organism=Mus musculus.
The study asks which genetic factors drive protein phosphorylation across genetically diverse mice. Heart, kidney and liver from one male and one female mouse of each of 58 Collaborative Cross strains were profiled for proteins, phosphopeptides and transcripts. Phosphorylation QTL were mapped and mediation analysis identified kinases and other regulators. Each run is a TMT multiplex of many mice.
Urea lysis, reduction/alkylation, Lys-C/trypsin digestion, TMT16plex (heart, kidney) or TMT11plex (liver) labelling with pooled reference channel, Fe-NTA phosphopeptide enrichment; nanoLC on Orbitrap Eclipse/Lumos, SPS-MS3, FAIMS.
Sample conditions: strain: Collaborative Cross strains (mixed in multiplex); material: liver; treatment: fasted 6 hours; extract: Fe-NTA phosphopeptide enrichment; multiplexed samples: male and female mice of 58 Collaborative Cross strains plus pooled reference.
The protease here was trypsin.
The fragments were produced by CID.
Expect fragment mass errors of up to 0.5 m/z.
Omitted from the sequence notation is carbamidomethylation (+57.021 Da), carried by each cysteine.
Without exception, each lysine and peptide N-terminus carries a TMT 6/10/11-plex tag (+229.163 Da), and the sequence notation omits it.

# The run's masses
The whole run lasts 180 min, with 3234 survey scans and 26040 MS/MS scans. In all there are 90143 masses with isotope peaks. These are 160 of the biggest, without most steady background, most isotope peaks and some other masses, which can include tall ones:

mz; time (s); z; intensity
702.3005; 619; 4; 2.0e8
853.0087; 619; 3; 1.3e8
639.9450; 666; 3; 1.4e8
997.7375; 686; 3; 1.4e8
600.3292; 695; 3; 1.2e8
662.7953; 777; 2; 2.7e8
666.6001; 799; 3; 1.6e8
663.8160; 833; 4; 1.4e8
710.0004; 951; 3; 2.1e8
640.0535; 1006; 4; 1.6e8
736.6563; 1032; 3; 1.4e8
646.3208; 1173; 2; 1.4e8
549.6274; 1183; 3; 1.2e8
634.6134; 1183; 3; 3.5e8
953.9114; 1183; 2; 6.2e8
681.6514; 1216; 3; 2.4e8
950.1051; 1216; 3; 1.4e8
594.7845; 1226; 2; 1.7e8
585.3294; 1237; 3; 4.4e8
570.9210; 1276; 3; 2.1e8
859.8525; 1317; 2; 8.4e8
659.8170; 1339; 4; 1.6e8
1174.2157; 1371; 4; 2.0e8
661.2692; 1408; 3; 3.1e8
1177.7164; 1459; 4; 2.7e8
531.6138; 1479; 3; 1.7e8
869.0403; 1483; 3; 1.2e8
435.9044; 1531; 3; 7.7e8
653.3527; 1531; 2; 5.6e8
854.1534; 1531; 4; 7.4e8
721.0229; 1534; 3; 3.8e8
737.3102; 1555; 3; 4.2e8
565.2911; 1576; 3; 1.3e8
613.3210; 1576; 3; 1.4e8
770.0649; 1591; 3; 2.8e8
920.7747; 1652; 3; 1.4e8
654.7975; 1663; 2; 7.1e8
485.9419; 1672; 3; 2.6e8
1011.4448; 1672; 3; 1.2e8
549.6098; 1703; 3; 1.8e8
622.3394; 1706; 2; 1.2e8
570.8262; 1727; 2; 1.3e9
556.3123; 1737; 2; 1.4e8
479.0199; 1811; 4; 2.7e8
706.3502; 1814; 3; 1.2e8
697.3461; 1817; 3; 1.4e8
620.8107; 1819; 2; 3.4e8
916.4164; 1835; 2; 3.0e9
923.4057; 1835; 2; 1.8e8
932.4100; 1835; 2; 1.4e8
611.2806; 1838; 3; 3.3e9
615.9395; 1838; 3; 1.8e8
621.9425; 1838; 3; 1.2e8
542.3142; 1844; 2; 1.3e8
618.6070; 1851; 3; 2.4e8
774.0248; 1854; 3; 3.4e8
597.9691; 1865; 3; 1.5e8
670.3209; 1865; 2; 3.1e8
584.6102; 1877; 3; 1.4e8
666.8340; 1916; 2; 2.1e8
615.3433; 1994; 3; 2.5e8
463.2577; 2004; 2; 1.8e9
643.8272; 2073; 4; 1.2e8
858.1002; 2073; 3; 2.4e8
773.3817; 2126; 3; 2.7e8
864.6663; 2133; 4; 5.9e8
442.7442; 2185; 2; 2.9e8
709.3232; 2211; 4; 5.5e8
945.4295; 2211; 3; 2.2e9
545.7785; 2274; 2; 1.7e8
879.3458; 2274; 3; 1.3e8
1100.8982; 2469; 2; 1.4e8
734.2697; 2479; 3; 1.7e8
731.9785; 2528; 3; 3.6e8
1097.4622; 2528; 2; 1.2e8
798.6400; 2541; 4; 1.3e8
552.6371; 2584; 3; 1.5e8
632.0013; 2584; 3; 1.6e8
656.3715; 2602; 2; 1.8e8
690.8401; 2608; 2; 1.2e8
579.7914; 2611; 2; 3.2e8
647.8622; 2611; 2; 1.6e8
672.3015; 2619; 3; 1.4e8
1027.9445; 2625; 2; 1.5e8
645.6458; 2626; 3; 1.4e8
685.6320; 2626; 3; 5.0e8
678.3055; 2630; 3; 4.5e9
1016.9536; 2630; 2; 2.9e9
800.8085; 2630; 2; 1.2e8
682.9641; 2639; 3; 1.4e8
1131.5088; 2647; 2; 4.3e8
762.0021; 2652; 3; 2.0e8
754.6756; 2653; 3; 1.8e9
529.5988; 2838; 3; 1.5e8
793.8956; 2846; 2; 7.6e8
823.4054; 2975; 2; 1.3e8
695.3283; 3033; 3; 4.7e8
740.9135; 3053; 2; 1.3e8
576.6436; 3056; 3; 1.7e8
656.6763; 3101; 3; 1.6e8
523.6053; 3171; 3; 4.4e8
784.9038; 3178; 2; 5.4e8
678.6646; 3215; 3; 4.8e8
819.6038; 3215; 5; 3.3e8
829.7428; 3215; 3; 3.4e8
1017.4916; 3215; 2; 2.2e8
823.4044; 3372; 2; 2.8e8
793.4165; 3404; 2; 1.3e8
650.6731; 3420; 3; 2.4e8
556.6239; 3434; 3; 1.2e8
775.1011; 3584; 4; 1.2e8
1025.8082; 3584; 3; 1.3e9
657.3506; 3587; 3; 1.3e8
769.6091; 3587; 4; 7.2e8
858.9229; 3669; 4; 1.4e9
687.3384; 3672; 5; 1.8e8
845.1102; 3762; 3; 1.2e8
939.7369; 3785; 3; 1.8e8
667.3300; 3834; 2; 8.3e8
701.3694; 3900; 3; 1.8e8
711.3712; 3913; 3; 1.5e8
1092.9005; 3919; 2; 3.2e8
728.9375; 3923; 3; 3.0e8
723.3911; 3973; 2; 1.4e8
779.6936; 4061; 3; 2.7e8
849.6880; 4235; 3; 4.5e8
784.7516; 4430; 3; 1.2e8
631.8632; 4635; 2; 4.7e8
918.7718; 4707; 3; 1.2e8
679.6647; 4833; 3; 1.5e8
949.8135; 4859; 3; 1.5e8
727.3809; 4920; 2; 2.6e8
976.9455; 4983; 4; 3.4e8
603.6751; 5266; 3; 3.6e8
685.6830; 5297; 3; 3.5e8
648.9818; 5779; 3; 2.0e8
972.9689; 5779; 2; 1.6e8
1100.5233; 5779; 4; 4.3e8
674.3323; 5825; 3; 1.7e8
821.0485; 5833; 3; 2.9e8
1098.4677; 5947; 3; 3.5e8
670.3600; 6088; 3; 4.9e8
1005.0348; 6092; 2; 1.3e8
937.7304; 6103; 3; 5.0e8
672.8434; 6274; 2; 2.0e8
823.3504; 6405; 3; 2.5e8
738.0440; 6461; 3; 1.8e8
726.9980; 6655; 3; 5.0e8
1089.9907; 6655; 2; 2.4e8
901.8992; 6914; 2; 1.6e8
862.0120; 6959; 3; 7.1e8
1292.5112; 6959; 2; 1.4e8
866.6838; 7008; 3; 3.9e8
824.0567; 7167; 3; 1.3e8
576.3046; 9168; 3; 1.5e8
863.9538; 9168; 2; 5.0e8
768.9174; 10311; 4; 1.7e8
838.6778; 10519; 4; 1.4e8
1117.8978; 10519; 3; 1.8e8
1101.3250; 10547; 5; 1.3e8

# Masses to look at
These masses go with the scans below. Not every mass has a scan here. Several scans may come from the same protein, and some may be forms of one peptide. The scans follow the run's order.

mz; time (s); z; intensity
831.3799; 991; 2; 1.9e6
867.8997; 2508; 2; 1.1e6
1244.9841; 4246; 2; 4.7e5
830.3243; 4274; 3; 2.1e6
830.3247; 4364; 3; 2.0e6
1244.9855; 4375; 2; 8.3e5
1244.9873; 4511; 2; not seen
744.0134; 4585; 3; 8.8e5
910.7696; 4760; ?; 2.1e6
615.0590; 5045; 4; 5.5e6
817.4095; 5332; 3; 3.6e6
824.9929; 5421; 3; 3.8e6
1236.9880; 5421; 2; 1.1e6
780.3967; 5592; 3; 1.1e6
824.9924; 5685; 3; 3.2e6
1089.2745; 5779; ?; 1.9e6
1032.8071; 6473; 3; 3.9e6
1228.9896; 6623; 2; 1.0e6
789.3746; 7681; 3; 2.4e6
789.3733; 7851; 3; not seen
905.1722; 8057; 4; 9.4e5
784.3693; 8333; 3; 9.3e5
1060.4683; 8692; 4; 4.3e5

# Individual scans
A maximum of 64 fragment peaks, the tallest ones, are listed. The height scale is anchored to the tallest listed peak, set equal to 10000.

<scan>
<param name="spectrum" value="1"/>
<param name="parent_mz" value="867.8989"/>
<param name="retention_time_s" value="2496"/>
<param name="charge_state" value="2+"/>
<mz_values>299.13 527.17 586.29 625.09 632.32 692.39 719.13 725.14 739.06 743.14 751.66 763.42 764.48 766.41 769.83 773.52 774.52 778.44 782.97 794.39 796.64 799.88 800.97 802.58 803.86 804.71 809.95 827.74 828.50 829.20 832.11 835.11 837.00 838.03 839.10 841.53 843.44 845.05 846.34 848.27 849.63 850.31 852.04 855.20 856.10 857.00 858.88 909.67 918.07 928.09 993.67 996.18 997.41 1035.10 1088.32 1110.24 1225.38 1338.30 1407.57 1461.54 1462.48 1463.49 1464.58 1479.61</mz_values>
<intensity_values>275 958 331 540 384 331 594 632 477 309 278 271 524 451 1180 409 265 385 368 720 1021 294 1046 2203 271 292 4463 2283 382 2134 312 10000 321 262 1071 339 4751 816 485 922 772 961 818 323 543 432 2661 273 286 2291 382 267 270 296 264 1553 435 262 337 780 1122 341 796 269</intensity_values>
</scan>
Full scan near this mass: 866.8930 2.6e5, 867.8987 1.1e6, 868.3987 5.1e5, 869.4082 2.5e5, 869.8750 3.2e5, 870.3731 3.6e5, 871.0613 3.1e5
Fragment ions: 632.32 (y5), 1110.24 (y9), 625.09 (b3 +S[Phospho]LD), 527.17 (b3-98), 835.11 (b5-18), 1462.48 (b11-98), 858.88 (p-18^2), 1463.49 (b11-98+i)
Candidate sequences:
  S[Phospho]LDNNYSTLNER (prob. 99%)
Protein: Catenin delta-1 (Ctnnd1, P30999)

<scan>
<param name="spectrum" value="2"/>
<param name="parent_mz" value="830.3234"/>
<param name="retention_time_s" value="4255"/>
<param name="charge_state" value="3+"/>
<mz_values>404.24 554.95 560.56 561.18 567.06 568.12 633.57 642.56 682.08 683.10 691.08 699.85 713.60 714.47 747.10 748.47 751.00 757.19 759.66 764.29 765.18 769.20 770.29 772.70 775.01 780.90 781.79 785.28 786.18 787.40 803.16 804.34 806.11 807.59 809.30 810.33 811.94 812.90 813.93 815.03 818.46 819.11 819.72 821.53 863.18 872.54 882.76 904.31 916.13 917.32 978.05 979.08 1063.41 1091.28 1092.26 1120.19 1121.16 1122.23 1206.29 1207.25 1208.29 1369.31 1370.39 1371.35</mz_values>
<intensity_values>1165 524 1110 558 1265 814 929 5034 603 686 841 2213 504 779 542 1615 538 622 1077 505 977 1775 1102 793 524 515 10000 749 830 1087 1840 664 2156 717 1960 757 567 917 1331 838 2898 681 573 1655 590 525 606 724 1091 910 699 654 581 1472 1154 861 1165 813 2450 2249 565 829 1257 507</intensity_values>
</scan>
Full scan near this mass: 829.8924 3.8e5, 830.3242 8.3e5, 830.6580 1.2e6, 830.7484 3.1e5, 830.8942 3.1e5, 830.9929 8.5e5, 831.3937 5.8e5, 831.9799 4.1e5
Fragment ions: 404.24 (y4), 567.06 (y5 +Y), 682.08 (y6 +D), 769.20 (y7 +S), 916.13 (y8 +M[Oxidation]), 1120.19 (y10 +GM[Oxidation]), 560.56 (y10^2), 642.56 (y11^2 +Y), 699.85 (y12^2 +D), 813.93 (y14^2 +DL), 863.18 (b5), 978.05 (b6 +D), 1091.28 (b7 +L), 1206.29 (b8 +D), 1369.31 (b9 +Y), 713.60 (b10^2 +G), 787.40 (b11^2 +M[Oxidation]), 904.31 (b13^2 +M[Oxidation]S), 770.29 (y7+i), 1092.26 (b7+i), 1207.25 (b8+i)
Candidate sequences:
  SMGY[Phospho]DDLDYGM[Oxidation]M[Oxidation]SDYGTAR (prob. 55%)
  S[Phospho]MGYDDLDYGM[Oxidation]M[Oxidation]SDYGTAR (prob. 40%)
The doubt is over which residue is modified.
Protein: Catenin delta-1 (Ctnnd1, P30999)

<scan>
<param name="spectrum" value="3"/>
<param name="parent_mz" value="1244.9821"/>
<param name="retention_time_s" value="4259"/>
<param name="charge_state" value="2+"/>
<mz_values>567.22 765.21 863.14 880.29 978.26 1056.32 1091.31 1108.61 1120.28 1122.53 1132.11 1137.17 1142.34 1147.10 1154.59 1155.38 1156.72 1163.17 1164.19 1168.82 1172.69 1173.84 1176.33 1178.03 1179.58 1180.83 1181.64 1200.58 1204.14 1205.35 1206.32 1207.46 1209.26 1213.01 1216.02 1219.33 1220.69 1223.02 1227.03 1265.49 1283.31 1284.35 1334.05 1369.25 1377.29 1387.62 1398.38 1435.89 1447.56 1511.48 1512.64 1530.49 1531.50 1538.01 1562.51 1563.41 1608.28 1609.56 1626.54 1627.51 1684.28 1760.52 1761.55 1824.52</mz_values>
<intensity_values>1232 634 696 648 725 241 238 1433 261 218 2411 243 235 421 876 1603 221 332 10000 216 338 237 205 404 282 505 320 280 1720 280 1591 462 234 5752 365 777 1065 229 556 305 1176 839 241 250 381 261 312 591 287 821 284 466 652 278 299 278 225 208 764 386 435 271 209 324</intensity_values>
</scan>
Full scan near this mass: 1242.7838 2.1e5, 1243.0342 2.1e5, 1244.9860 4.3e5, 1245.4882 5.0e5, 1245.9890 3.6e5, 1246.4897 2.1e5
Fragment ions: 567.22 (y5), 1120.28 (y10), 1283.31 (y11 +Y), 1398.38 (y12 +D), 1511.48 (y13 +L), 1626.54 (y14 +D), 863.14 (b5), 978.26 (b6 +D), 1091.31 (b7 +L), 1206.32 (b8 +D), 1609.56 (y14-17), 765.21 (b5-98), 880.29 (b6-98), 1824.52 (b14-98), 1207.46 (b8+i), 1284.35 (y11+i), 1512.64 (y13+i), 1627.51 (y14+i)
Candidate sequences:
  S[Phospho]MGYDDLDYGM[Oxidation]M[Oxidation]SDYGTAR (prob. 90%)
Protein: Catenin delta-1 (Ctnnd1, P30999)

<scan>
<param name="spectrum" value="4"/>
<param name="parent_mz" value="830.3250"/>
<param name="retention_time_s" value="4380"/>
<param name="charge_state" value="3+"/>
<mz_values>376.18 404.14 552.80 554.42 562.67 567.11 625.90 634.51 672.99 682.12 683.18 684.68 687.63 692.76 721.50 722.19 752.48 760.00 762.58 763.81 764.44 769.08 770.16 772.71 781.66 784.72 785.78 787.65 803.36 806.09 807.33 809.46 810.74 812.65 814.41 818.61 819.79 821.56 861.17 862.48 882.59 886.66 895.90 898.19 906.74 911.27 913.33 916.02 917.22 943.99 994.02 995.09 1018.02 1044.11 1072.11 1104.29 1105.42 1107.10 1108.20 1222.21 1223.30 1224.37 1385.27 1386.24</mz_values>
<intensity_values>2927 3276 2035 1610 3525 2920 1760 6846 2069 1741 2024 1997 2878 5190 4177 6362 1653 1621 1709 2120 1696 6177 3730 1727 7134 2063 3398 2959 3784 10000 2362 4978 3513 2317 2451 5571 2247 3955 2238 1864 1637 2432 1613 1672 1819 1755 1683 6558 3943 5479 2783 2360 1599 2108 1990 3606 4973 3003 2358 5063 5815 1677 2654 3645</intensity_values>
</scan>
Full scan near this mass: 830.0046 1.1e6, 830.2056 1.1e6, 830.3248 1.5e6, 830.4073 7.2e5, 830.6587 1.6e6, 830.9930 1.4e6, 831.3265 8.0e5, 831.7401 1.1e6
Fragment ions: 404.14 (y4), 567.11 (y5 +Y), 682.12 (y6 +D), 769.08 (y7 +S), 916.02 (y8 +M[Oxidation]), 1104.29 (y10 +GM), 552.80 (y10^2), 634.51 (y11^2 +Y), 806.09 (y14^2 +DLD), 1107.10 (b7), 1222.21 (b8 +D), 1385.27 (b9 +Y), 722.19 (b10^2 +G), 787.65 (b11^2 +M), 1072.11 (b16^2), 898.19 (y8-18), 861.17 (b5-18 or b12^2), 994.02 (b6 or b15-98^2), 770.16 (y7+i), 1108.20 (b7+i)
Candidate sequences:
  S[Phospho]M[Oxidation]GYDDLDYGMM[Oxidation]SDYGTAR (prob. 80%)
  S[Phospho]M[Oxidation]GYDDLDYGM[Oxidation]MSDYGTAR (prob. 10%)
  SM[Oxidation]GY[Phospho]DDLDYGMM[Oxidation]SDYGTAR (prob. 10%)
The doubt is over which residue is modified.
Protein: Catenin delta-1 (Ctnnd1, P30999)

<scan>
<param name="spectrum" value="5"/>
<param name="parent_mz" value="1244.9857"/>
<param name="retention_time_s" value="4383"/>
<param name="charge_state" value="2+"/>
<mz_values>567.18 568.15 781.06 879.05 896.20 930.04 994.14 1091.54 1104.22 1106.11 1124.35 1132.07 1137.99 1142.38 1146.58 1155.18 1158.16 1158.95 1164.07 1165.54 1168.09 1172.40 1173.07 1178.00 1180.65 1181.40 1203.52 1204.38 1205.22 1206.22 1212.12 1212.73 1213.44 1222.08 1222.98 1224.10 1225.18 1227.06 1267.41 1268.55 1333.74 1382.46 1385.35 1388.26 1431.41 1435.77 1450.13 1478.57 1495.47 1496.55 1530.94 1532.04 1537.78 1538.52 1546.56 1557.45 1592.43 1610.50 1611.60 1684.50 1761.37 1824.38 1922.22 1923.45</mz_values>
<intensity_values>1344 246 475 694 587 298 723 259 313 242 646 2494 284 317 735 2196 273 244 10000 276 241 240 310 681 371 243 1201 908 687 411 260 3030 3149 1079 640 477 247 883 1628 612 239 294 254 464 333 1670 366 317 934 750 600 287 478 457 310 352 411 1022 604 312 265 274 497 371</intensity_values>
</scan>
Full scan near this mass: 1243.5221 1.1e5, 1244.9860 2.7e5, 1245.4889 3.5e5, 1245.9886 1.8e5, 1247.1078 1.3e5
Fragment ions: 567.18 (y5), 1104.22 (y10), 1267.41 (y11 +Y), 1382.46 (y12 +D), 1495.47 (y13 +L), 1610.50 (y14 +D), 879.05 (b5), 994.14 (b6 +D), 1385.35 (b9 +LDY), 1592.43 (y14-18), 781.06 (b5-98), 896.20 (b6-98), 1124.35 (b8-98), 568.15 (y5+i), 1268.55 (y11+i), 1496.55 (y13+i), 1611.60 (y14+i)
Candidate sequences:
  S[Phospho]M[Oxidation]GYDDLDYGM[Oxidation]MSDYGTAR (prob. 45%)
  S[Phospho]M[Oxidation]GYDDLDYGMM[Oxidation]SDYGTAR (prob. 45%)
The doubt is over which residue is modified.
Protein: Catenin delta-1 (Ctnnd1, P30999)

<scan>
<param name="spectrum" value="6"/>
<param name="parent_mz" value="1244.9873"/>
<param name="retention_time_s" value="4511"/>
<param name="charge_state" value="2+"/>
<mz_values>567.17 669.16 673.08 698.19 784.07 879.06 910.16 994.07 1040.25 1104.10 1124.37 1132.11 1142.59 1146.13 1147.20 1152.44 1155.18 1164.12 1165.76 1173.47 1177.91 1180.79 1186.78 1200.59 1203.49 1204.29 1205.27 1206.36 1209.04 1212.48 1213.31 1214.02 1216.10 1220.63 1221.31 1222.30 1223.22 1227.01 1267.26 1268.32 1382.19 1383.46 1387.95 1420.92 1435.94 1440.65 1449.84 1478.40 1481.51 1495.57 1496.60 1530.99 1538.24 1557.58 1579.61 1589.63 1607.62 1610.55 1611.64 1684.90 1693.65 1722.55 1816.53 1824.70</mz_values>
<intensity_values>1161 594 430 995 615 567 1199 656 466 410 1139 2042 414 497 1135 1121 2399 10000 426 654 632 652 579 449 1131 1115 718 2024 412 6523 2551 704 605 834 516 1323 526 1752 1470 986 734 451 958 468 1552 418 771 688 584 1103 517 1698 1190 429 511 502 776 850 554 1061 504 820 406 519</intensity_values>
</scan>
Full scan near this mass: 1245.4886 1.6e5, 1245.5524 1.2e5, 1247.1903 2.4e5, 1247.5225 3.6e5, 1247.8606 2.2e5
Fragment ions: 567.17 (y5), 1267.26 (y11), 1495.57 (y13 +LD), 1610.55 (y14 +D), 879.06 (b5), 994.07 (b6 +D), 1222.30 (b8 +LD), 1589.63 (b11 +YGM[Oxidation]), 1478.40 (y13-17), 1124.37 (b8-98), 1824.70 (b14-98), 1223.22 (b8+i), 1268.32 (y11+i), 1496.60 (y13+i), 1611.64 (y14+i)
Candidate sequences:
  S[Phospho]M[Oxidation]GYDDLDYGM[Oxidation]MSDYGTAR (prob. 60%)
  S[Phospho]M[Oxidation]GYDDLDYGMM[Oxidation]SDYGTAR (prob. 25%)
  something else (prob. 15%)
The doubt is over which residue is modified.
Protein: Catenin delta-1 (Ctnnd1, P30999)

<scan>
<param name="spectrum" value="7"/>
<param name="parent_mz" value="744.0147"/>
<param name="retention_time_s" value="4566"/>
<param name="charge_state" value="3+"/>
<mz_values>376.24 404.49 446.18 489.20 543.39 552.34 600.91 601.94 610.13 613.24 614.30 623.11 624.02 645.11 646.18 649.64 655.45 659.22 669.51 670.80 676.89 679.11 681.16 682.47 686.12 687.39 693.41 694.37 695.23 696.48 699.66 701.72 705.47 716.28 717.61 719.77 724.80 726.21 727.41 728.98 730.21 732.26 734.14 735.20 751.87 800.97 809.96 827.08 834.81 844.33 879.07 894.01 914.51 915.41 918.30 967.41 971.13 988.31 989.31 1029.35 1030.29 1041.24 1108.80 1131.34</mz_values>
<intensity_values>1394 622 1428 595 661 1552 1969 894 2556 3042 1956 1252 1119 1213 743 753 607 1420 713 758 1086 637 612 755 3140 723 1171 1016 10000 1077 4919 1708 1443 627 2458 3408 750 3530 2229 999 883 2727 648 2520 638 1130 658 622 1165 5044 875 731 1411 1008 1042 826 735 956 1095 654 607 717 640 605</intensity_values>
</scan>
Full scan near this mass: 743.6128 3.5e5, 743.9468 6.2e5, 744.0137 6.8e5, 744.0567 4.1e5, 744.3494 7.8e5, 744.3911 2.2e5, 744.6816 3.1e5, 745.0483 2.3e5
Fragment ions: 613.24 (y5), 726.21 (y6 +L), 1029.35 (y9 +DST), 659.22 (b9^2), 971.13 (b15^2), 844.33 (y15-98^2), 988.31 (b7-98), 552.34 (b8-98^2), 693.41 (b10-18^2), 914.51 (y8 or b14^2)
Candidate sequences:
  SQSSHS[Phospho]YDDSTLPLIDR (prob. 30%)
  SQS[Phospho]SHSYDDSTLPLIDR (prob. 30%)
  SQSS[Phospho]HSYDDSTLPLIDR (prob. 25%)
  S[Phospho]QSSHSYDDSTLPLIDR (prob. 10%)
The doubt is over which residue is modified.
Protein: Catenin delta-1 (Ctnnd1, P30999)

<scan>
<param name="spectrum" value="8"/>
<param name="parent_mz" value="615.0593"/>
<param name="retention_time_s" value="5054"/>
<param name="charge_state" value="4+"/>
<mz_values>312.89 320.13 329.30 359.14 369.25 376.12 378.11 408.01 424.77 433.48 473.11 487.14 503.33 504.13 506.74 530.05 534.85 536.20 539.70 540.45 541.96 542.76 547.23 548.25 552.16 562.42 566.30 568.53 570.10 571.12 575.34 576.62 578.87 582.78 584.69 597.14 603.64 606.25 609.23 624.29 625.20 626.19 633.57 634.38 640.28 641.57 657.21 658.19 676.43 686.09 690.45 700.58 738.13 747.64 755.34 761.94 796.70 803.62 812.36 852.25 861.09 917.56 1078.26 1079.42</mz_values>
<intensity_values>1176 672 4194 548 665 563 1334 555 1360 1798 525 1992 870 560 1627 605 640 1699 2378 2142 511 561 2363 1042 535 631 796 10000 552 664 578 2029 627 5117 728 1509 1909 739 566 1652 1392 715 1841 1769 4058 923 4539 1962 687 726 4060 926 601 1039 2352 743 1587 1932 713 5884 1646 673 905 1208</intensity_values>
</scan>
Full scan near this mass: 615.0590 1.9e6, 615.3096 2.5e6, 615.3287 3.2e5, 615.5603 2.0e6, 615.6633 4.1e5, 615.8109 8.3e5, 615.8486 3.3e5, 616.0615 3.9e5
Fragment ions: 359.14 (y3 +IAR), 487.14 (y4 +Q), 624.29 (y5 +H), 312.89 (y5^2), 539.70 (y9^2), 803.62 (y14^2), 536.20 (y14^3), 568.53 (y15^3 +P), 755.34 (b4), 552.16 (b8^2), 633.57 (b9^2 +Y), 690.45 (b10^2 +I), 796.70 (b12^2 +PD), 861.09 (b13^2 +E), 917.56 (b14^2 +L), 700.58 (b16^3 +HQ), 606.25 (y5-18), 657.21 (b4-98), 329.30 (b4-98^2), 503.33 (b8-98^2), 584.69 (b9-98^2), 641.57 (b10-98^2), 747.64 (b12-98^2), 378.11 (b4^2 or b5-98^2), 852.25 (b5 or y15^2), 658.19 (b4-98+i)
Candidate sequences:
  DRSS[Phospho]PPPGYIPDELHQIAR (prob. 80%)
  DRS[Phospho]SPPPGYIPDELHQIAR (prob. 20%)
The doubt is over which residue is modified.
Protein: mitogen-activated protein kinase kinase kinase (Map3k2, G5E8L8)

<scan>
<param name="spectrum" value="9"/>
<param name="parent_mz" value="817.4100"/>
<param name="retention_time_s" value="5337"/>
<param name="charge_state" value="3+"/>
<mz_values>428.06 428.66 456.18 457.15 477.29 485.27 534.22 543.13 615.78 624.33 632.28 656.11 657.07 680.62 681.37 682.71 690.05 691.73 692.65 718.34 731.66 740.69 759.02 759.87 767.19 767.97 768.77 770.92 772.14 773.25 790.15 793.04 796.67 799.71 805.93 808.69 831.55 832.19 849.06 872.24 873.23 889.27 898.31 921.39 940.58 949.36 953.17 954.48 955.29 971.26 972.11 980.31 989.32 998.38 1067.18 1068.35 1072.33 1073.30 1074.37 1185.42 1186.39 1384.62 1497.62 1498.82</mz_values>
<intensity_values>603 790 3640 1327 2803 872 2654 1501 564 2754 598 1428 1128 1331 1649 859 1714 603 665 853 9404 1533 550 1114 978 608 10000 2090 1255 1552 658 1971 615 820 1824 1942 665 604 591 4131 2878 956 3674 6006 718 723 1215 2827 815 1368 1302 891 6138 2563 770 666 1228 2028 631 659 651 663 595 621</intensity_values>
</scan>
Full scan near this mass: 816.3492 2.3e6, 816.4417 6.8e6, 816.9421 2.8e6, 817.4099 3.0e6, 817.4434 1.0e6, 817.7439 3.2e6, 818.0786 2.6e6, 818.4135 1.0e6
Fragment ions: 456.18 (y4), 543.13 (y5 +S), 656.11 (y6 +I), 872.24 (y8 +TD), 971.26 (y9 +V), 1072.33 (y10 +T), 1185.42 (y11 +L), 692.65 (y13^2 +PT), 1497.62 (y14 +N), 921.39 (y17^2 +DID), 953.17 (b6), 477.29 (b6^2), 1067.18 (b7 +N), 690.05 (b10^2 +PTL), 898.31 (b14^2), 954.48 (b15^2 +I), 998.38 (b16^2 +S), 428.06 (b6-98^2), 485.27 (b7-98^2), 680.62 (b10-18^2), 691.73 (b11-98^2), 849.06 (b14-98^2), 949.36 (b16-98^2), 534.22 (b7^2 or b8-98^2), 731.66 (b11-18^2 or b11-17^2), 889.27 (b14-17^2 or b14-18^2), 989.32 (b16-18^2 or b16-17^2), 457.15 (y4+i), 873.23 (y8+i), 1498.82 (y14+i)
Candidate sequences:
  RGS[Phospho]DIDNPTLTVTDISPPSR (prob. 99%)
Protein: mitogen-activated protein kinase kinase kinase (Map3k2, G5E8L8)

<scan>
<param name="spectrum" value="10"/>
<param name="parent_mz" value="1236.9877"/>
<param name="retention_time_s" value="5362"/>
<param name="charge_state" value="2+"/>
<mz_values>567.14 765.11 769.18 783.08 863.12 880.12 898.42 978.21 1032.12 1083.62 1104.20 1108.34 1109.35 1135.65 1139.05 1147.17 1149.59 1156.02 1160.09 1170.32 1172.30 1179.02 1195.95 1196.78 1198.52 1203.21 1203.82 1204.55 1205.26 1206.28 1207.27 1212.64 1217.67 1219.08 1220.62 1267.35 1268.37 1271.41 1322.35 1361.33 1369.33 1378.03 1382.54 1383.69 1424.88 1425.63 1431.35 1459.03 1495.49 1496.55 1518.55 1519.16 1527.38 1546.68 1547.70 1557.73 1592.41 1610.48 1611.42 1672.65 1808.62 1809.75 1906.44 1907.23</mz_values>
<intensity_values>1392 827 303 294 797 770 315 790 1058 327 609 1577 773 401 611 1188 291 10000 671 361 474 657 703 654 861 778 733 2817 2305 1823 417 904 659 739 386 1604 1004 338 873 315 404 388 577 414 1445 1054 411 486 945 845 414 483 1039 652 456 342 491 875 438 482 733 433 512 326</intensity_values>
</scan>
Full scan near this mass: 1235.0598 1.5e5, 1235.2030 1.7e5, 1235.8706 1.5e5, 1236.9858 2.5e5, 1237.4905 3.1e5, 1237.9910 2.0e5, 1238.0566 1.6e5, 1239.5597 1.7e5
Against scan 3, this peptide measures about 15.99 Da lighter. Shared peaks include that scan's b6, b8 and y5. Shifted by that mass: scan 3's y10 to 1104.20, y11 to 1267.35, y12 to 1382.54, y13 to 1495.49, y14 to 1610.48.
Fragment ions: 567.14 (y5), 769.18 (y7 +SD), 1104.20 (y10 +GMM[Oxidation]), 1267.35 (y11 +Y), 1382.54 (y12 +D), 1495.49 (y13 +L), 1610.48 (y14 +D), 978.21 (b6), 1206.28 (b8 +LD), 1369.33 (b9 +Y), 1906.44 (b14), 1592.41 (y14-18), 765.11 (b5-98), 880.12 (b6-98), 1108.34 (b8-98), 1271.41 (b9-98), 1808.62 (b14-98), 1109.35 (b8-98+i), 1207.27 (b8+i), 1268.37 (y11+i), 1383.69 (y12+i), 1496.55 (y13+i), 1611.42 (y14+i), 1809.75 (b14-98+i)
Candidate sequences:
  S[Phospho]MGYDDLDYGMM[Oxidation]SDYGTAR (prob. 75%)
  S[Phospho]MGYDDLDYGM[Oxidation]MSDYGTAR (prob. 15%)
The doubt is over which residue is modified.
Protein: Catenin delta-1 (Ctnnd1, P30999)

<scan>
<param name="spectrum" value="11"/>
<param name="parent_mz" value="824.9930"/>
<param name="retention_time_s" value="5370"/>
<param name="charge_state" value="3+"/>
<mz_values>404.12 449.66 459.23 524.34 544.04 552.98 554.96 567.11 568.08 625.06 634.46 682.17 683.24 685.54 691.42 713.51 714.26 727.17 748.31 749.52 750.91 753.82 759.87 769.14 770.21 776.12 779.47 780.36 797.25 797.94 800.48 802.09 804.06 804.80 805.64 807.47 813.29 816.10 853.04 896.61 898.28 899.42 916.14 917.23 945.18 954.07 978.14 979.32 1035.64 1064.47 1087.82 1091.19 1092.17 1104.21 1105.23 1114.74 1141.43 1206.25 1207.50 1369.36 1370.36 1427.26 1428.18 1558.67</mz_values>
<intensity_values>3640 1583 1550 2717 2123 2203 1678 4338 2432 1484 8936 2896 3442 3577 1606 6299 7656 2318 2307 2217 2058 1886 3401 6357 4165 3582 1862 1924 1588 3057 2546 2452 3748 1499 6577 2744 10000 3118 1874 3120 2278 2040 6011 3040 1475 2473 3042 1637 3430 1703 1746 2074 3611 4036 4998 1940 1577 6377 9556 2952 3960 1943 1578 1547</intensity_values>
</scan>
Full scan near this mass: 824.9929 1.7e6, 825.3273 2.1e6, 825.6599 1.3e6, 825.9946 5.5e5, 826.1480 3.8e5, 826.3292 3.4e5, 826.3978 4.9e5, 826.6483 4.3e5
Relative to scan 3, the neutral mass is about 15.99 Da lighter. The peaks in common include scan 3's b6, b7, b8 and y5. Moved by the same mass: that scan's y10 to 1104.21.
Fragment ions: 404.12 (y4), 567.11 (y5 +Y), 682.17 (y6 +D), 769.14 (y7 +S), 916.14 (y8 +M[Oxidation]), 524.34 (y9^2 +M), 1104.21 (y10 +G), 552.98 (y10^2), 634.46 (y11^2 +Y), 691.42 (y12^2 +D), 748.31 (y13^2 +L), 805.64 (y14^2 +D), 978.14 (b6), 1091.19 (b7 +L), 1206.25 (b8 +D), 1369.36 (b9 +Y), 685.54 (b9^2), 713.51 (b10^2 +G), 779.47 (b11^2 +M), 853.04 (b12^2 +M[Oxidation]), 896.61 (b13^2 +S), 954.07 (b14^2 +D), 1035.64 (b15^2 +Y), 1114.74 (b17^2 +GT), 898.28 (y8-18), 625.06 (y11-18^2), 1105.23 (b17-18^2), 544.04 (y10-17^2 or y10-18^2), 917.23 (y8+i), 979.32 (b6+i)
Candidate sequences:
  SMGY[Phospho]DDLDYGMM[Oxidation]SDYGTAR (prob. 85%)
  S[Phospho]MGYDDLDYGMM[Oxidation]SDYGTAR (prob. 10%)
The doubt is over which residue is modified.
Protein: Catenin delta-1 (Ctnnd1, P30999)

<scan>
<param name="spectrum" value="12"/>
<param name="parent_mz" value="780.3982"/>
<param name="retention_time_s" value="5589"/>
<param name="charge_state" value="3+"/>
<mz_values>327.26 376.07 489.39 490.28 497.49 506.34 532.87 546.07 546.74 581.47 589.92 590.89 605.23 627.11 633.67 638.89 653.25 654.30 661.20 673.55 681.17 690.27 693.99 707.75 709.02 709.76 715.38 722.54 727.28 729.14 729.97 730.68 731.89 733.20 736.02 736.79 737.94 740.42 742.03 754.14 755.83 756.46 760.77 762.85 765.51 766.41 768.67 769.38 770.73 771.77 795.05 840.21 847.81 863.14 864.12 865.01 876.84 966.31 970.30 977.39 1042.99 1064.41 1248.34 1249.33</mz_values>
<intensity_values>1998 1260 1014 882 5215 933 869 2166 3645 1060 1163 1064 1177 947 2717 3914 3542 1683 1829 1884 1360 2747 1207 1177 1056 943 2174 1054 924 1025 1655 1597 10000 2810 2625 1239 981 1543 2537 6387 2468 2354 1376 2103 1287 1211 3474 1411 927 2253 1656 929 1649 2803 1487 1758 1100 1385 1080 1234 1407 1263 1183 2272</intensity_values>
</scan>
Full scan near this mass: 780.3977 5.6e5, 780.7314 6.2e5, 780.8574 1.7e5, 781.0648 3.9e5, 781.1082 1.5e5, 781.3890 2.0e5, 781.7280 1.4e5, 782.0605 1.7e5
Fragment ions: 661.20 (y6), 795.05 (y15^2), 546.74 (b7^2), 638.89 (b9^2 +AN), 840.21 (b13^2), 715.38 (y7-17), 653.25 (b4-98), 327.26 (b4-98^2), 497.49 (b7-98^2), 633.67 (b10-98^2), 376.07 (b5-98^2 or b4^2), 673.55 (b10-18^2 or y13-18^2), 654.30 (b4-98+i)
Candidate sequences:
  VRVS[Phospho]PQDANSLMANGTLTR (prob. 99%)
Protein: Catenin delta-1 (Ctnnd1, P30999)

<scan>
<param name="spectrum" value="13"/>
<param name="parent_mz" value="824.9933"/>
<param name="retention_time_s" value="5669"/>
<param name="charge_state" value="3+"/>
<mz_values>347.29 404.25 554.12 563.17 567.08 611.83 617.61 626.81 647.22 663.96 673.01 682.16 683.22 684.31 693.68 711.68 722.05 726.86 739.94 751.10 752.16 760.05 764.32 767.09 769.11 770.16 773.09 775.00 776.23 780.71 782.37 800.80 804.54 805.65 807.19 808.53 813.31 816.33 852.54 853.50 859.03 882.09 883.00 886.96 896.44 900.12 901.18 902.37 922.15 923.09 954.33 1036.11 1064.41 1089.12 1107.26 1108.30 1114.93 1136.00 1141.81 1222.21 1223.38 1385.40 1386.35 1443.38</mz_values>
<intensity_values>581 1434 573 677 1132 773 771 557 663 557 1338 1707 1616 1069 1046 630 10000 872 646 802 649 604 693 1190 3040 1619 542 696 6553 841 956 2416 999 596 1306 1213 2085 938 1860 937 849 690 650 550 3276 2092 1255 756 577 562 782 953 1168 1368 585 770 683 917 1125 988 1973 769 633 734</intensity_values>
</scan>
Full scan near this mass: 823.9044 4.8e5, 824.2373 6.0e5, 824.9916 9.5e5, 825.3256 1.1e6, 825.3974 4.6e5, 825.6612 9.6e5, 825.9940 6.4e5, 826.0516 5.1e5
Same precursor as scan 11, but 5 min later. A modification may sit on another residue here, which would move the fragments between the two sites. The peaks in common include that scan's b13^2, y4, y5, y6 and y7.
Fragment ions: 404.25 (y4), 567.08 (y5 +Y), 682.16 (y6 +D), 769.11 (y7 +S), 900.12 (y8 +M), 1107.26 (b7), 1222.21 (b8 +D), 1385.40 (b9 +Y), 693.68 (b9^2), 722.05 (b10^2 +G), 852.54 (b12^2 +MM), 896.44 (b13^2 +S), 751.10 (y7-18), 1089.12 (b7-18), 770.16 (y7+i), 901.18 (y8+i), 1386.35 (b9+i)
Candidate sequences:
  SM[Oxidation]GY[Phospho]DDLDYGMMSDYGTAR (prob. 65%)
  S[Phospho]M[Oxidation]GYDDLDYGMMSDYGTAR (prob. 35%)
The doubt is over which residue is modified.
Protein: Catenin delta-1 (Ctnnd1, P30999)

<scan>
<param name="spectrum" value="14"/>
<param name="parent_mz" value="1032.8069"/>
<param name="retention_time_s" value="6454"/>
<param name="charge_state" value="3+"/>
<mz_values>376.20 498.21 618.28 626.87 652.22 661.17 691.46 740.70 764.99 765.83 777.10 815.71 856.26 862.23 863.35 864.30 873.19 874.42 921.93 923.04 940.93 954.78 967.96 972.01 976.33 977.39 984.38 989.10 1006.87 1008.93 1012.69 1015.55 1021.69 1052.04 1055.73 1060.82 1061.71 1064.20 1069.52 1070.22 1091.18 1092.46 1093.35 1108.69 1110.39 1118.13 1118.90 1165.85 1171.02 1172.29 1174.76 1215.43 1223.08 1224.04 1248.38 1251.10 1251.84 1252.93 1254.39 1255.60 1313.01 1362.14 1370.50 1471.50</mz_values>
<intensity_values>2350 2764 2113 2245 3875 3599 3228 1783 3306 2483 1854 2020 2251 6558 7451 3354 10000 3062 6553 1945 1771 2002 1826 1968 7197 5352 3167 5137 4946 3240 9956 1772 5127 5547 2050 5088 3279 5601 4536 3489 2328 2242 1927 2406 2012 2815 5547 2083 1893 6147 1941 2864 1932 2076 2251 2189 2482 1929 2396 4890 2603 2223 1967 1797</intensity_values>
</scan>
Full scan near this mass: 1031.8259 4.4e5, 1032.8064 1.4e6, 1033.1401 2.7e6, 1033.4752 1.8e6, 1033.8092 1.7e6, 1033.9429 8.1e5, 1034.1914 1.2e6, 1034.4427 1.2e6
Fragment ions: 376.20 (y1 +K), 652.22 (y3 +FE), 862.23 (y5 +PI), 976.33 (y6 +N), 1091.18 (y7 +D), 1254.39 (y8 +Y), 1006.87 (y14^2), 1251.10 (y18^2), 856.26 (b5), 740.70 (b10^2), 921.93 (b13^2 +FTD), 1060.82 (b15^2 +YD), 1118.13 (b16^2 +N), 1223.08 (b18^2 +PI), 498.21 (b3-98), 661.17 (b4-98), 626.87 (b9-98^2), 691.46 (b10-98^2), 1108.69 (b16-18^2), 764.99 (b11-98^2 or y4), 873.19 (b6-98 or b13-98^2), 977.39 (y6+i)
Candidate sequences:
  AQS[Phospho]YPDNHQEFTDYDNPIFEK (prob. 99%)
Protein: mitogen-activated protein kinase kinase kinase (Map3k2, G5E8L8)

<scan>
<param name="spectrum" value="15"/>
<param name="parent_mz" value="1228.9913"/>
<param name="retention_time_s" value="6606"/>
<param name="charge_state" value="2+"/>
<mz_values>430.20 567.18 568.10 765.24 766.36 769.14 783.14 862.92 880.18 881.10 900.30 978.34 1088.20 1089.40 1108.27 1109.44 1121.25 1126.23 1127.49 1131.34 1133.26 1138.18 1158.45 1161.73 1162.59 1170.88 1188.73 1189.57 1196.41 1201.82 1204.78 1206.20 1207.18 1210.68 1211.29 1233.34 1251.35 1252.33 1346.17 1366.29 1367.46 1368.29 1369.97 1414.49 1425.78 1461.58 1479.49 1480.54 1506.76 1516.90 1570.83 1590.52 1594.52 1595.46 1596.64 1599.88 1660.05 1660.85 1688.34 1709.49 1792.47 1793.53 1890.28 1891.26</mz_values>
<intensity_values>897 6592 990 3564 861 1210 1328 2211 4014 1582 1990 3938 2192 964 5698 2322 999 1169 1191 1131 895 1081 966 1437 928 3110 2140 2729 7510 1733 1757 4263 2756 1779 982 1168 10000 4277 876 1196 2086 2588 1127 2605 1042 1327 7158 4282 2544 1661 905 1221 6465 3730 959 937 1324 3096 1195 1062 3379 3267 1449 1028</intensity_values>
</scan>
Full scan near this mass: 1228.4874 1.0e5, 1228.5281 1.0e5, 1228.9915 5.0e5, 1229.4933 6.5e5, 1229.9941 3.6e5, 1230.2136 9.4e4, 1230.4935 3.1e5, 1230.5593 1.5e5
Relative to scan 11, this peptide measures about 15.99 Da lighter. The peaks in common include scan 11's b6, b8, y5 and y7. Moved by the same mass: that scan's y8 to 900.30, y10 to 1088.20.
Fragment ions: 567.18 (y5), 769.14 (y7 +SD), 900.30 (y8 +M), 1088.20 (y10 +GM), 1251.35 (y11 +Y), 1366.29 (y12 +D), 1479.49 (y13 +L), 1594.52 (y14 +D), 1709.49 (y15 +D), 978.34 (b6), 1206.20 (b8 +LD), 1688.34 (b12), 1233.34 (y11-18), 1461.58 (y13-18), 430.20 (b2-98), 765.24 (b5-98), 880.18 (b6-98), 1108.27 (b8-98), 1590.52 (b12-98), 1792.47 (b14-98), 568.10 (y5+i), 766.36 (b5-98+i), 881.10 (b6-98+i), 1089.40 (y10+i), 1109.44 (b8-98+i), 1207.18 (b8+i), 1252.33 (y11+i), 1480.54 (y13+i), 1595.46 (y14+i), 1793.53 (b14-98+i)
Candidate sequences:
  S[Phospho]MGYDDLDYGMMSDYGTAR (prob. 99%)
Protein: Catenin delta-1 (Ctnnd1, P30999)

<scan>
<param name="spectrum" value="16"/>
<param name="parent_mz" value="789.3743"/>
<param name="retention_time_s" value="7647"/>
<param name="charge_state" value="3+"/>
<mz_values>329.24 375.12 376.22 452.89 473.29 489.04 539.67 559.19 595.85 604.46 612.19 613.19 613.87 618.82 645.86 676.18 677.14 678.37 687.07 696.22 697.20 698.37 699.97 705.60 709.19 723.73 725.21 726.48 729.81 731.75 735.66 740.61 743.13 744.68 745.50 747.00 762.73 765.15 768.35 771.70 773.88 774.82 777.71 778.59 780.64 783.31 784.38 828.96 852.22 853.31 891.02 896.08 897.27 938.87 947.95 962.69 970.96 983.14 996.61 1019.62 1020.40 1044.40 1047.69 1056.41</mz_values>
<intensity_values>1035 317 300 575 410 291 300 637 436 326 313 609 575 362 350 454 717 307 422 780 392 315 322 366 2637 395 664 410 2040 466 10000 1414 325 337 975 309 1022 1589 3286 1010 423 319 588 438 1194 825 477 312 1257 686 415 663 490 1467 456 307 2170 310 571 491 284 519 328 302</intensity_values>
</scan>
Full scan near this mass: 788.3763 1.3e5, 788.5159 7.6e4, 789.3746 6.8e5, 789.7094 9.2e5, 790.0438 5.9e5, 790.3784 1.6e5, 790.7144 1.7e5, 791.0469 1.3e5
Fragment ions: 375.12 (y3 +AER), 559.19 (y5 +AL), 696.22 (y6 +H), 970.96 (y17^2), 329.24 (b1 +V), 612.19 (b4 +PGE), 735.66 (b11^2), 771.70 (y14-98^2), 852.22 (b7-98), 539.67 (b9-98^2), 613.19 (b10-98^2), 891.02 (b15-98^2), 709.19 (y12^2 or b5-17), 783.31 (y7 or b6), 697.20 (y6+i), 853.31 (b7-98+i)
Candidate sequences:
  VPGENGS[Phospho]PEM[Oxidation]FLSHALAER (prob. 98%)
Protein: Zinc fingers and homeoboxes protein 3 (Zhx3, Q8C0Q2)

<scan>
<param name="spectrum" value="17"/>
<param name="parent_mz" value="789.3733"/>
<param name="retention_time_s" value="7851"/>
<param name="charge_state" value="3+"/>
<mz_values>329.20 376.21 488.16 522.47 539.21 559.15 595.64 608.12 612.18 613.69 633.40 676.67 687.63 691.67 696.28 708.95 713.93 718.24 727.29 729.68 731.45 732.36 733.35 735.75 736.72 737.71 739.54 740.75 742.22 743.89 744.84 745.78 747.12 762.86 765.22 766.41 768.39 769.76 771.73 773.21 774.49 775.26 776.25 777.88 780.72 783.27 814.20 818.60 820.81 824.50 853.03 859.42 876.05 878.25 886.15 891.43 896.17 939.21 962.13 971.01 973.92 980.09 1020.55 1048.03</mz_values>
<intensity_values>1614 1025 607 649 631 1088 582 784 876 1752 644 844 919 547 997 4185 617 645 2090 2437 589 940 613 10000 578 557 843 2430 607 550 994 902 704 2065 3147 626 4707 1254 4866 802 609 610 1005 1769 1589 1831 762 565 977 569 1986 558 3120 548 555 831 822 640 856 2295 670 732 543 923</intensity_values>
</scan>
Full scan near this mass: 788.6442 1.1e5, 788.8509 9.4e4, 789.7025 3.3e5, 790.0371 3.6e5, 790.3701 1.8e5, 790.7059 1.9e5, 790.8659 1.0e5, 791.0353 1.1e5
Same precursor as scan 16, but 3 min later. Shared peaks include that scan's b1, b4, b11^2, y5, y6 and y17^2.
Fragment ions: 488.16 (y4), 559.15 (y5 +A), 696.28 (y6 +H), 595.64 (y10^2), 708.95 (y12^2 +PE), 820.81 (y14^2 +GS[Phospho]), 971.01 (y17^2 +GEN), 329.20 (b1 +V), 612.18 (b4 +PGE), 735.75 (b11^2), 771.73 (y14-98^2), 613.69 (b10-98^2), 765.22 (b6-18 or y7-18), 783.27 (y7 or b6)
Candidate sequences:
  VPGENGS[Phospho]PEM[Oxidation]FLSHALAER (prob. 99%)
Protein: Zinc fingers and homeoboxes protein 3 (Zhx3, Q8C0Q2)

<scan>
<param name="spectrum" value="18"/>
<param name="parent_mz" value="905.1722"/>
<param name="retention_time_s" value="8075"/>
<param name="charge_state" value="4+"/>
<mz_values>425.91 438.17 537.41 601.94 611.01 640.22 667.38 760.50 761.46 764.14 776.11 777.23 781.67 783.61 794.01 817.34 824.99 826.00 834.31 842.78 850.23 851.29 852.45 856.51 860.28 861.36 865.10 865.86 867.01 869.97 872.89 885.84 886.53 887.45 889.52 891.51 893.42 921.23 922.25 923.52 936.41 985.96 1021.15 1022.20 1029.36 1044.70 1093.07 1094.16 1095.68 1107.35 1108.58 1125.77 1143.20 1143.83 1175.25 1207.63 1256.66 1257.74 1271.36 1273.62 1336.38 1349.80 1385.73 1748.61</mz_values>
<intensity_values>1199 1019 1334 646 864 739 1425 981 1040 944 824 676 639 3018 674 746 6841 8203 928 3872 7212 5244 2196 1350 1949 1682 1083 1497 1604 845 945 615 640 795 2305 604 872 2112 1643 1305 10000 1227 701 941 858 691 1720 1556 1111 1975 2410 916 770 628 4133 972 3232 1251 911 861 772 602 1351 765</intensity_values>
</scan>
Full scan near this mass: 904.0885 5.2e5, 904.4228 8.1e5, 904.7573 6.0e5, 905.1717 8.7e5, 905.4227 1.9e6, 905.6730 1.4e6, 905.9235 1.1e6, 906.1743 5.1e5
Fragment ions: 640.22 (y5), 850.23 (y7 +PL), 425.91 (y7^2), 921.23 (y8 +A), 1107.35 (y9 +W), 781.67 (y12^2 +QYY), 936.41 (y15^2 +PPD), 985.96 (y16^2 +V), 1143.20 (y19^2 +GEE), 537.41 (b6^2), 611.01 (b7^2 +M[Oxidation]), 667.38 (b8^2 +I), 760.50 (b10^2 +GE), 824.99 (b11^2 +E), 1029.36 (b15^2), 1093.07 (b16^2 +Q)
Candidate sequences:
  LRSY[Phospho]EDM[Oxidation]IGEEVPPDQYYWAPLAQHER (prob. 55%)
  LRS[Phospho]YEDM[Oxidation]IGEEVPPDQYYWAPLAQHER (prob. 40%)
The doubt is over which residue is modified.
Protein: Catenin delta-1 (Ctnnd1, P30999)

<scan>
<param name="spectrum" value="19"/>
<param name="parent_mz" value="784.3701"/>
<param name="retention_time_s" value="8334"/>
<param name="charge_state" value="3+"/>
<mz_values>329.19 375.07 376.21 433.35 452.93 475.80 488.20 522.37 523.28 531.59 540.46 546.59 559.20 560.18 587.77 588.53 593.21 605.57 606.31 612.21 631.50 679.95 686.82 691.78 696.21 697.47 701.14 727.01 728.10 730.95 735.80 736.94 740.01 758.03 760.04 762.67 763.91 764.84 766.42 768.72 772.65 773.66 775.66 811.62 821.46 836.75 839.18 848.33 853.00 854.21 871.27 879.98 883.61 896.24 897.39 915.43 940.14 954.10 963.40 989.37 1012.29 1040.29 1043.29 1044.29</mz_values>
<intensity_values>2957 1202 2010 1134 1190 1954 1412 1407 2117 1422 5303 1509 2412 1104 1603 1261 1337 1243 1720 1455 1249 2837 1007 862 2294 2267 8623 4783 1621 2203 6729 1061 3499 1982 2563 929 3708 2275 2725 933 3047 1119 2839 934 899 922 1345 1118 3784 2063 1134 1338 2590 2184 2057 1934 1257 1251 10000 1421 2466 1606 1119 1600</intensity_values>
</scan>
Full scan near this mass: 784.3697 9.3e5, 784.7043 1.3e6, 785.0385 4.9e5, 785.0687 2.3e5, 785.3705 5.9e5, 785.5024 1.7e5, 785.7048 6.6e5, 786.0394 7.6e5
Relative to scan 17, the neutral mass is about 15.01 Da lighter. Shared peaks include scan 17's b1, b4, y4, y5 and y6. Moved by the same mass, divided by the ion's charge: scan 17's y10^2 to 587.77, y12^2 to 701.14, y17^2 to 963.40.
Fragment ions: 375.07 (y3 +AER), 488.20 (y4 +L), 559.20 (y5 +A), 696.21 (y6 +H), 896.24 (y8 +LS), 1043.29 (y9 +F), 522.37 (y9^2), 587.77 (y10^2 +M), 701.14 (y12^2 +PE), 963.40 (y17^2), 329.19 (b1 +V), 612.21 (b4 +PGE), 727.01 (b5 +N[Deamidated]), 763.91 (y14-98^2), 540.46 (b9-98^2), 735.80 (b12-98^2), 560.18 (y5+i), 728.10 (b5+i)
Candidate sequences:
  VPGEN[Deamidated]GS[Phospho]PEMFLSHALAER (prob. 90%)
Protein: Zinc fingers and homeoboxes protein 3 (Zhx3, Q8C0Q2)

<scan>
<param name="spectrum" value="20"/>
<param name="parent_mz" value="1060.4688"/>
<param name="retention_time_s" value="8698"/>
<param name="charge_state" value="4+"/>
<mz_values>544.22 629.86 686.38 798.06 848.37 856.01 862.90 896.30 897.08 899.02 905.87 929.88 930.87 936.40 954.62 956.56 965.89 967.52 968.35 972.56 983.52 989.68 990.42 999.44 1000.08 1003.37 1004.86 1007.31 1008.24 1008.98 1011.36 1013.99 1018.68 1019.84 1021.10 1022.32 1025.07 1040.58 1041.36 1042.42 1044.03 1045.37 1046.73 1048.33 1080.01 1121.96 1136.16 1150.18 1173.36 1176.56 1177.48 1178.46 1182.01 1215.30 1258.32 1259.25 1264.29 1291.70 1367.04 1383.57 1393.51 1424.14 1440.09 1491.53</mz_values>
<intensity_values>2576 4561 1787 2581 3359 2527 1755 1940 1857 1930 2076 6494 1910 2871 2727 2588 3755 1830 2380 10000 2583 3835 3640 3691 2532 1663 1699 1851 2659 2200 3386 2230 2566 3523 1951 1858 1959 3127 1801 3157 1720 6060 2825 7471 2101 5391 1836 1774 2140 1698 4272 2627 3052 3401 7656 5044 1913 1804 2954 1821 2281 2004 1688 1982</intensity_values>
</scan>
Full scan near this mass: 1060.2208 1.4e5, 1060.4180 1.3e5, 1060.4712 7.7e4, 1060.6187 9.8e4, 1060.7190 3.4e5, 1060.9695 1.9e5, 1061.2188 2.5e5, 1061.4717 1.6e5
Fragment ions: 544.22 (y5), 798.06 (y7 +SS[Phospho]), 899.02 (y8 +T), 1258.32 (y11 +PFD), 629.86 (y11^2), 929.88 (y17^2), 965.89 (y18^2 +A), 1008.98 (y19^2 +S), 1121.96 (y21^2 +EP), 1215.30 (y22^2 +W), 848.37 (b6), 1177.48 (b9 +SEL), 1393.51 (b11 +SE), 1383.57 (b24^2), 1491.53 (b26^2 +SE), 1182.01 (b20-18^2), 1178.46 (b9+i), 1259.25 (y11+i)
Candidate sequences:
  VLGDAYSELSENSESWEPSAPEASSEPFDTSS[Phospho]PQSGR (prob. 65%)
  VLGDAYSELSENSESWEPSAPEASSEPFDTS[Phospho]SPQSGR (prob. 15%)
  VLGDAYSELSENSESWEPSAPEASSEPFDT[Phospho]SSPQSGR (prob. 5%)
  something else (prob. 15%)
The doubt is over which residue is modified.
Protein: Zinc fingers and homeoboxes protein 3 (Zhx3, Q8C0Q2)

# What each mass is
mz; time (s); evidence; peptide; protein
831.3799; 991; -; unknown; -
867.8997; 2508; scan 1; S[Phospho]LDNNYSTLNER; Ctnnd1
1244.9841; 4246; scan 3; S[Phospho]MGYDDLDYGM[Oxidation]M[Oxidation]SDYGTAR; Ctnnd1
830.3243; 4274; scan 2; SMGY[Phospho]DDLDYGM[Oxidation]M[Oxidation]SDYGTAR (site uncertain); Ctnnd1
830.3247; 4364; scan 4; S[Phospho]M[Oxidation]GYDDLDYGMM[Oxidation]SDYGTAR (site uncertain); Ctnnd1
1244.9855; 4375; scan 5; S[Phospho]M[Oxidation]GYDDLDYGM[Oxidation]MSDYGTAR (site uncertain); Ctnnd1
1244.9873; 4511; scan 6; S[Phospho]M[Oxidation]GYDDLDYGM[Oxidation]MSDYGTAR (site uncertain); Ctnnd1
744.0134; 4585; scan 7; SQSSHS[Phospho]YDDSTLPLIDR (site uncertain); Ctnnd1
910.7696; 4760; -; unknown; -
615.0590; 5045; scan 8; DRSS[Phospho]PPPGYIPDELHQIAR (site uncertain); Map3k2
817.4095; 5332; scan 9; RGS[Phospho]DIDNPTLTVTDISPPSR; Map3k2
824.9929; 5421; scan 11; SMGY[Phospho]DDLDYGMM[Oxidation]SDYGTAR (site uncertain); Ctnnd1
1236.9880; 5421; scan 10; S[Phospho]MGYDDLDYGMM[Oxidation]SDYGTAR (site uncertain); Ctnnd1
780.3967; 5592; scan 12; VRVS[Phospho]PQDANSLMANGTLTR; Ctnnd1
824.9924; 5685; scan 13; SM[Oxidation]GY[Phospho]DDLDYGMMSDYGTAR (site uncertain); Ctnnd1
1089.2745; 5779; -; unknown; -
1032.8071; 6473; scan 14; AQS[Phospho]YPDNHQEFTDYDNPIFEK; Map3k2
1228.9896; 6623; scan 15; S[Phospho]MGYDDLDYGMMSDYGTAR; Ctnnd1
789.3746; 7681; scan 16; VPGENGS[Phospho]PEM[Oxidation]FLSHALAER; Zhx3
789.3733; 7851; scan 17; VPGENGS[Phospho]PEM[Oxidation]FLSHALAER; Zhx3
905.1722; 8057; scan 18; LRSY[Phospho]EDM[Oxidation]IGEEVPPDQYYWAPLAQHER (site uncertain); Ctnnd1
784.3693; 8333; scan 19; VPGEN[Deamidated]GS[Phospho]PEMFLSHALAER; Zhx3
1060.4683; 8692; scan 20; VLGDAYSELSENSESWEPSAPEASSEPFDTSS[Phospho]PQSGR (site uncertain); Zhx3

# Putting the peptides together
- Scans 1, 2, 3, 4, 5, 6, 7, 10, 11, 12, 13, 15 and 18: 5 peptides of Catenin delta-1 (Ctnnd1, P30999). These scans cover residues 44-62, 288-306, 318-344, 859-875 and 899-910 of its 938 residues.
- Scans 8, 9 and 14: 3 peptides of mitogen-activated protein kinase kinase kinase (Map3k2, G5E8L8). These scans cover residues 161-179, 237-257 and 329-348 of its 619 residues.
- Scans 16, 17, 19 and 20: 2 peptides of Zinc fingers and homeoboxes protein 3 (Zhx3, Q8C0Q2). These scans cover residues 697-715 and 910-946 of its 951 residues.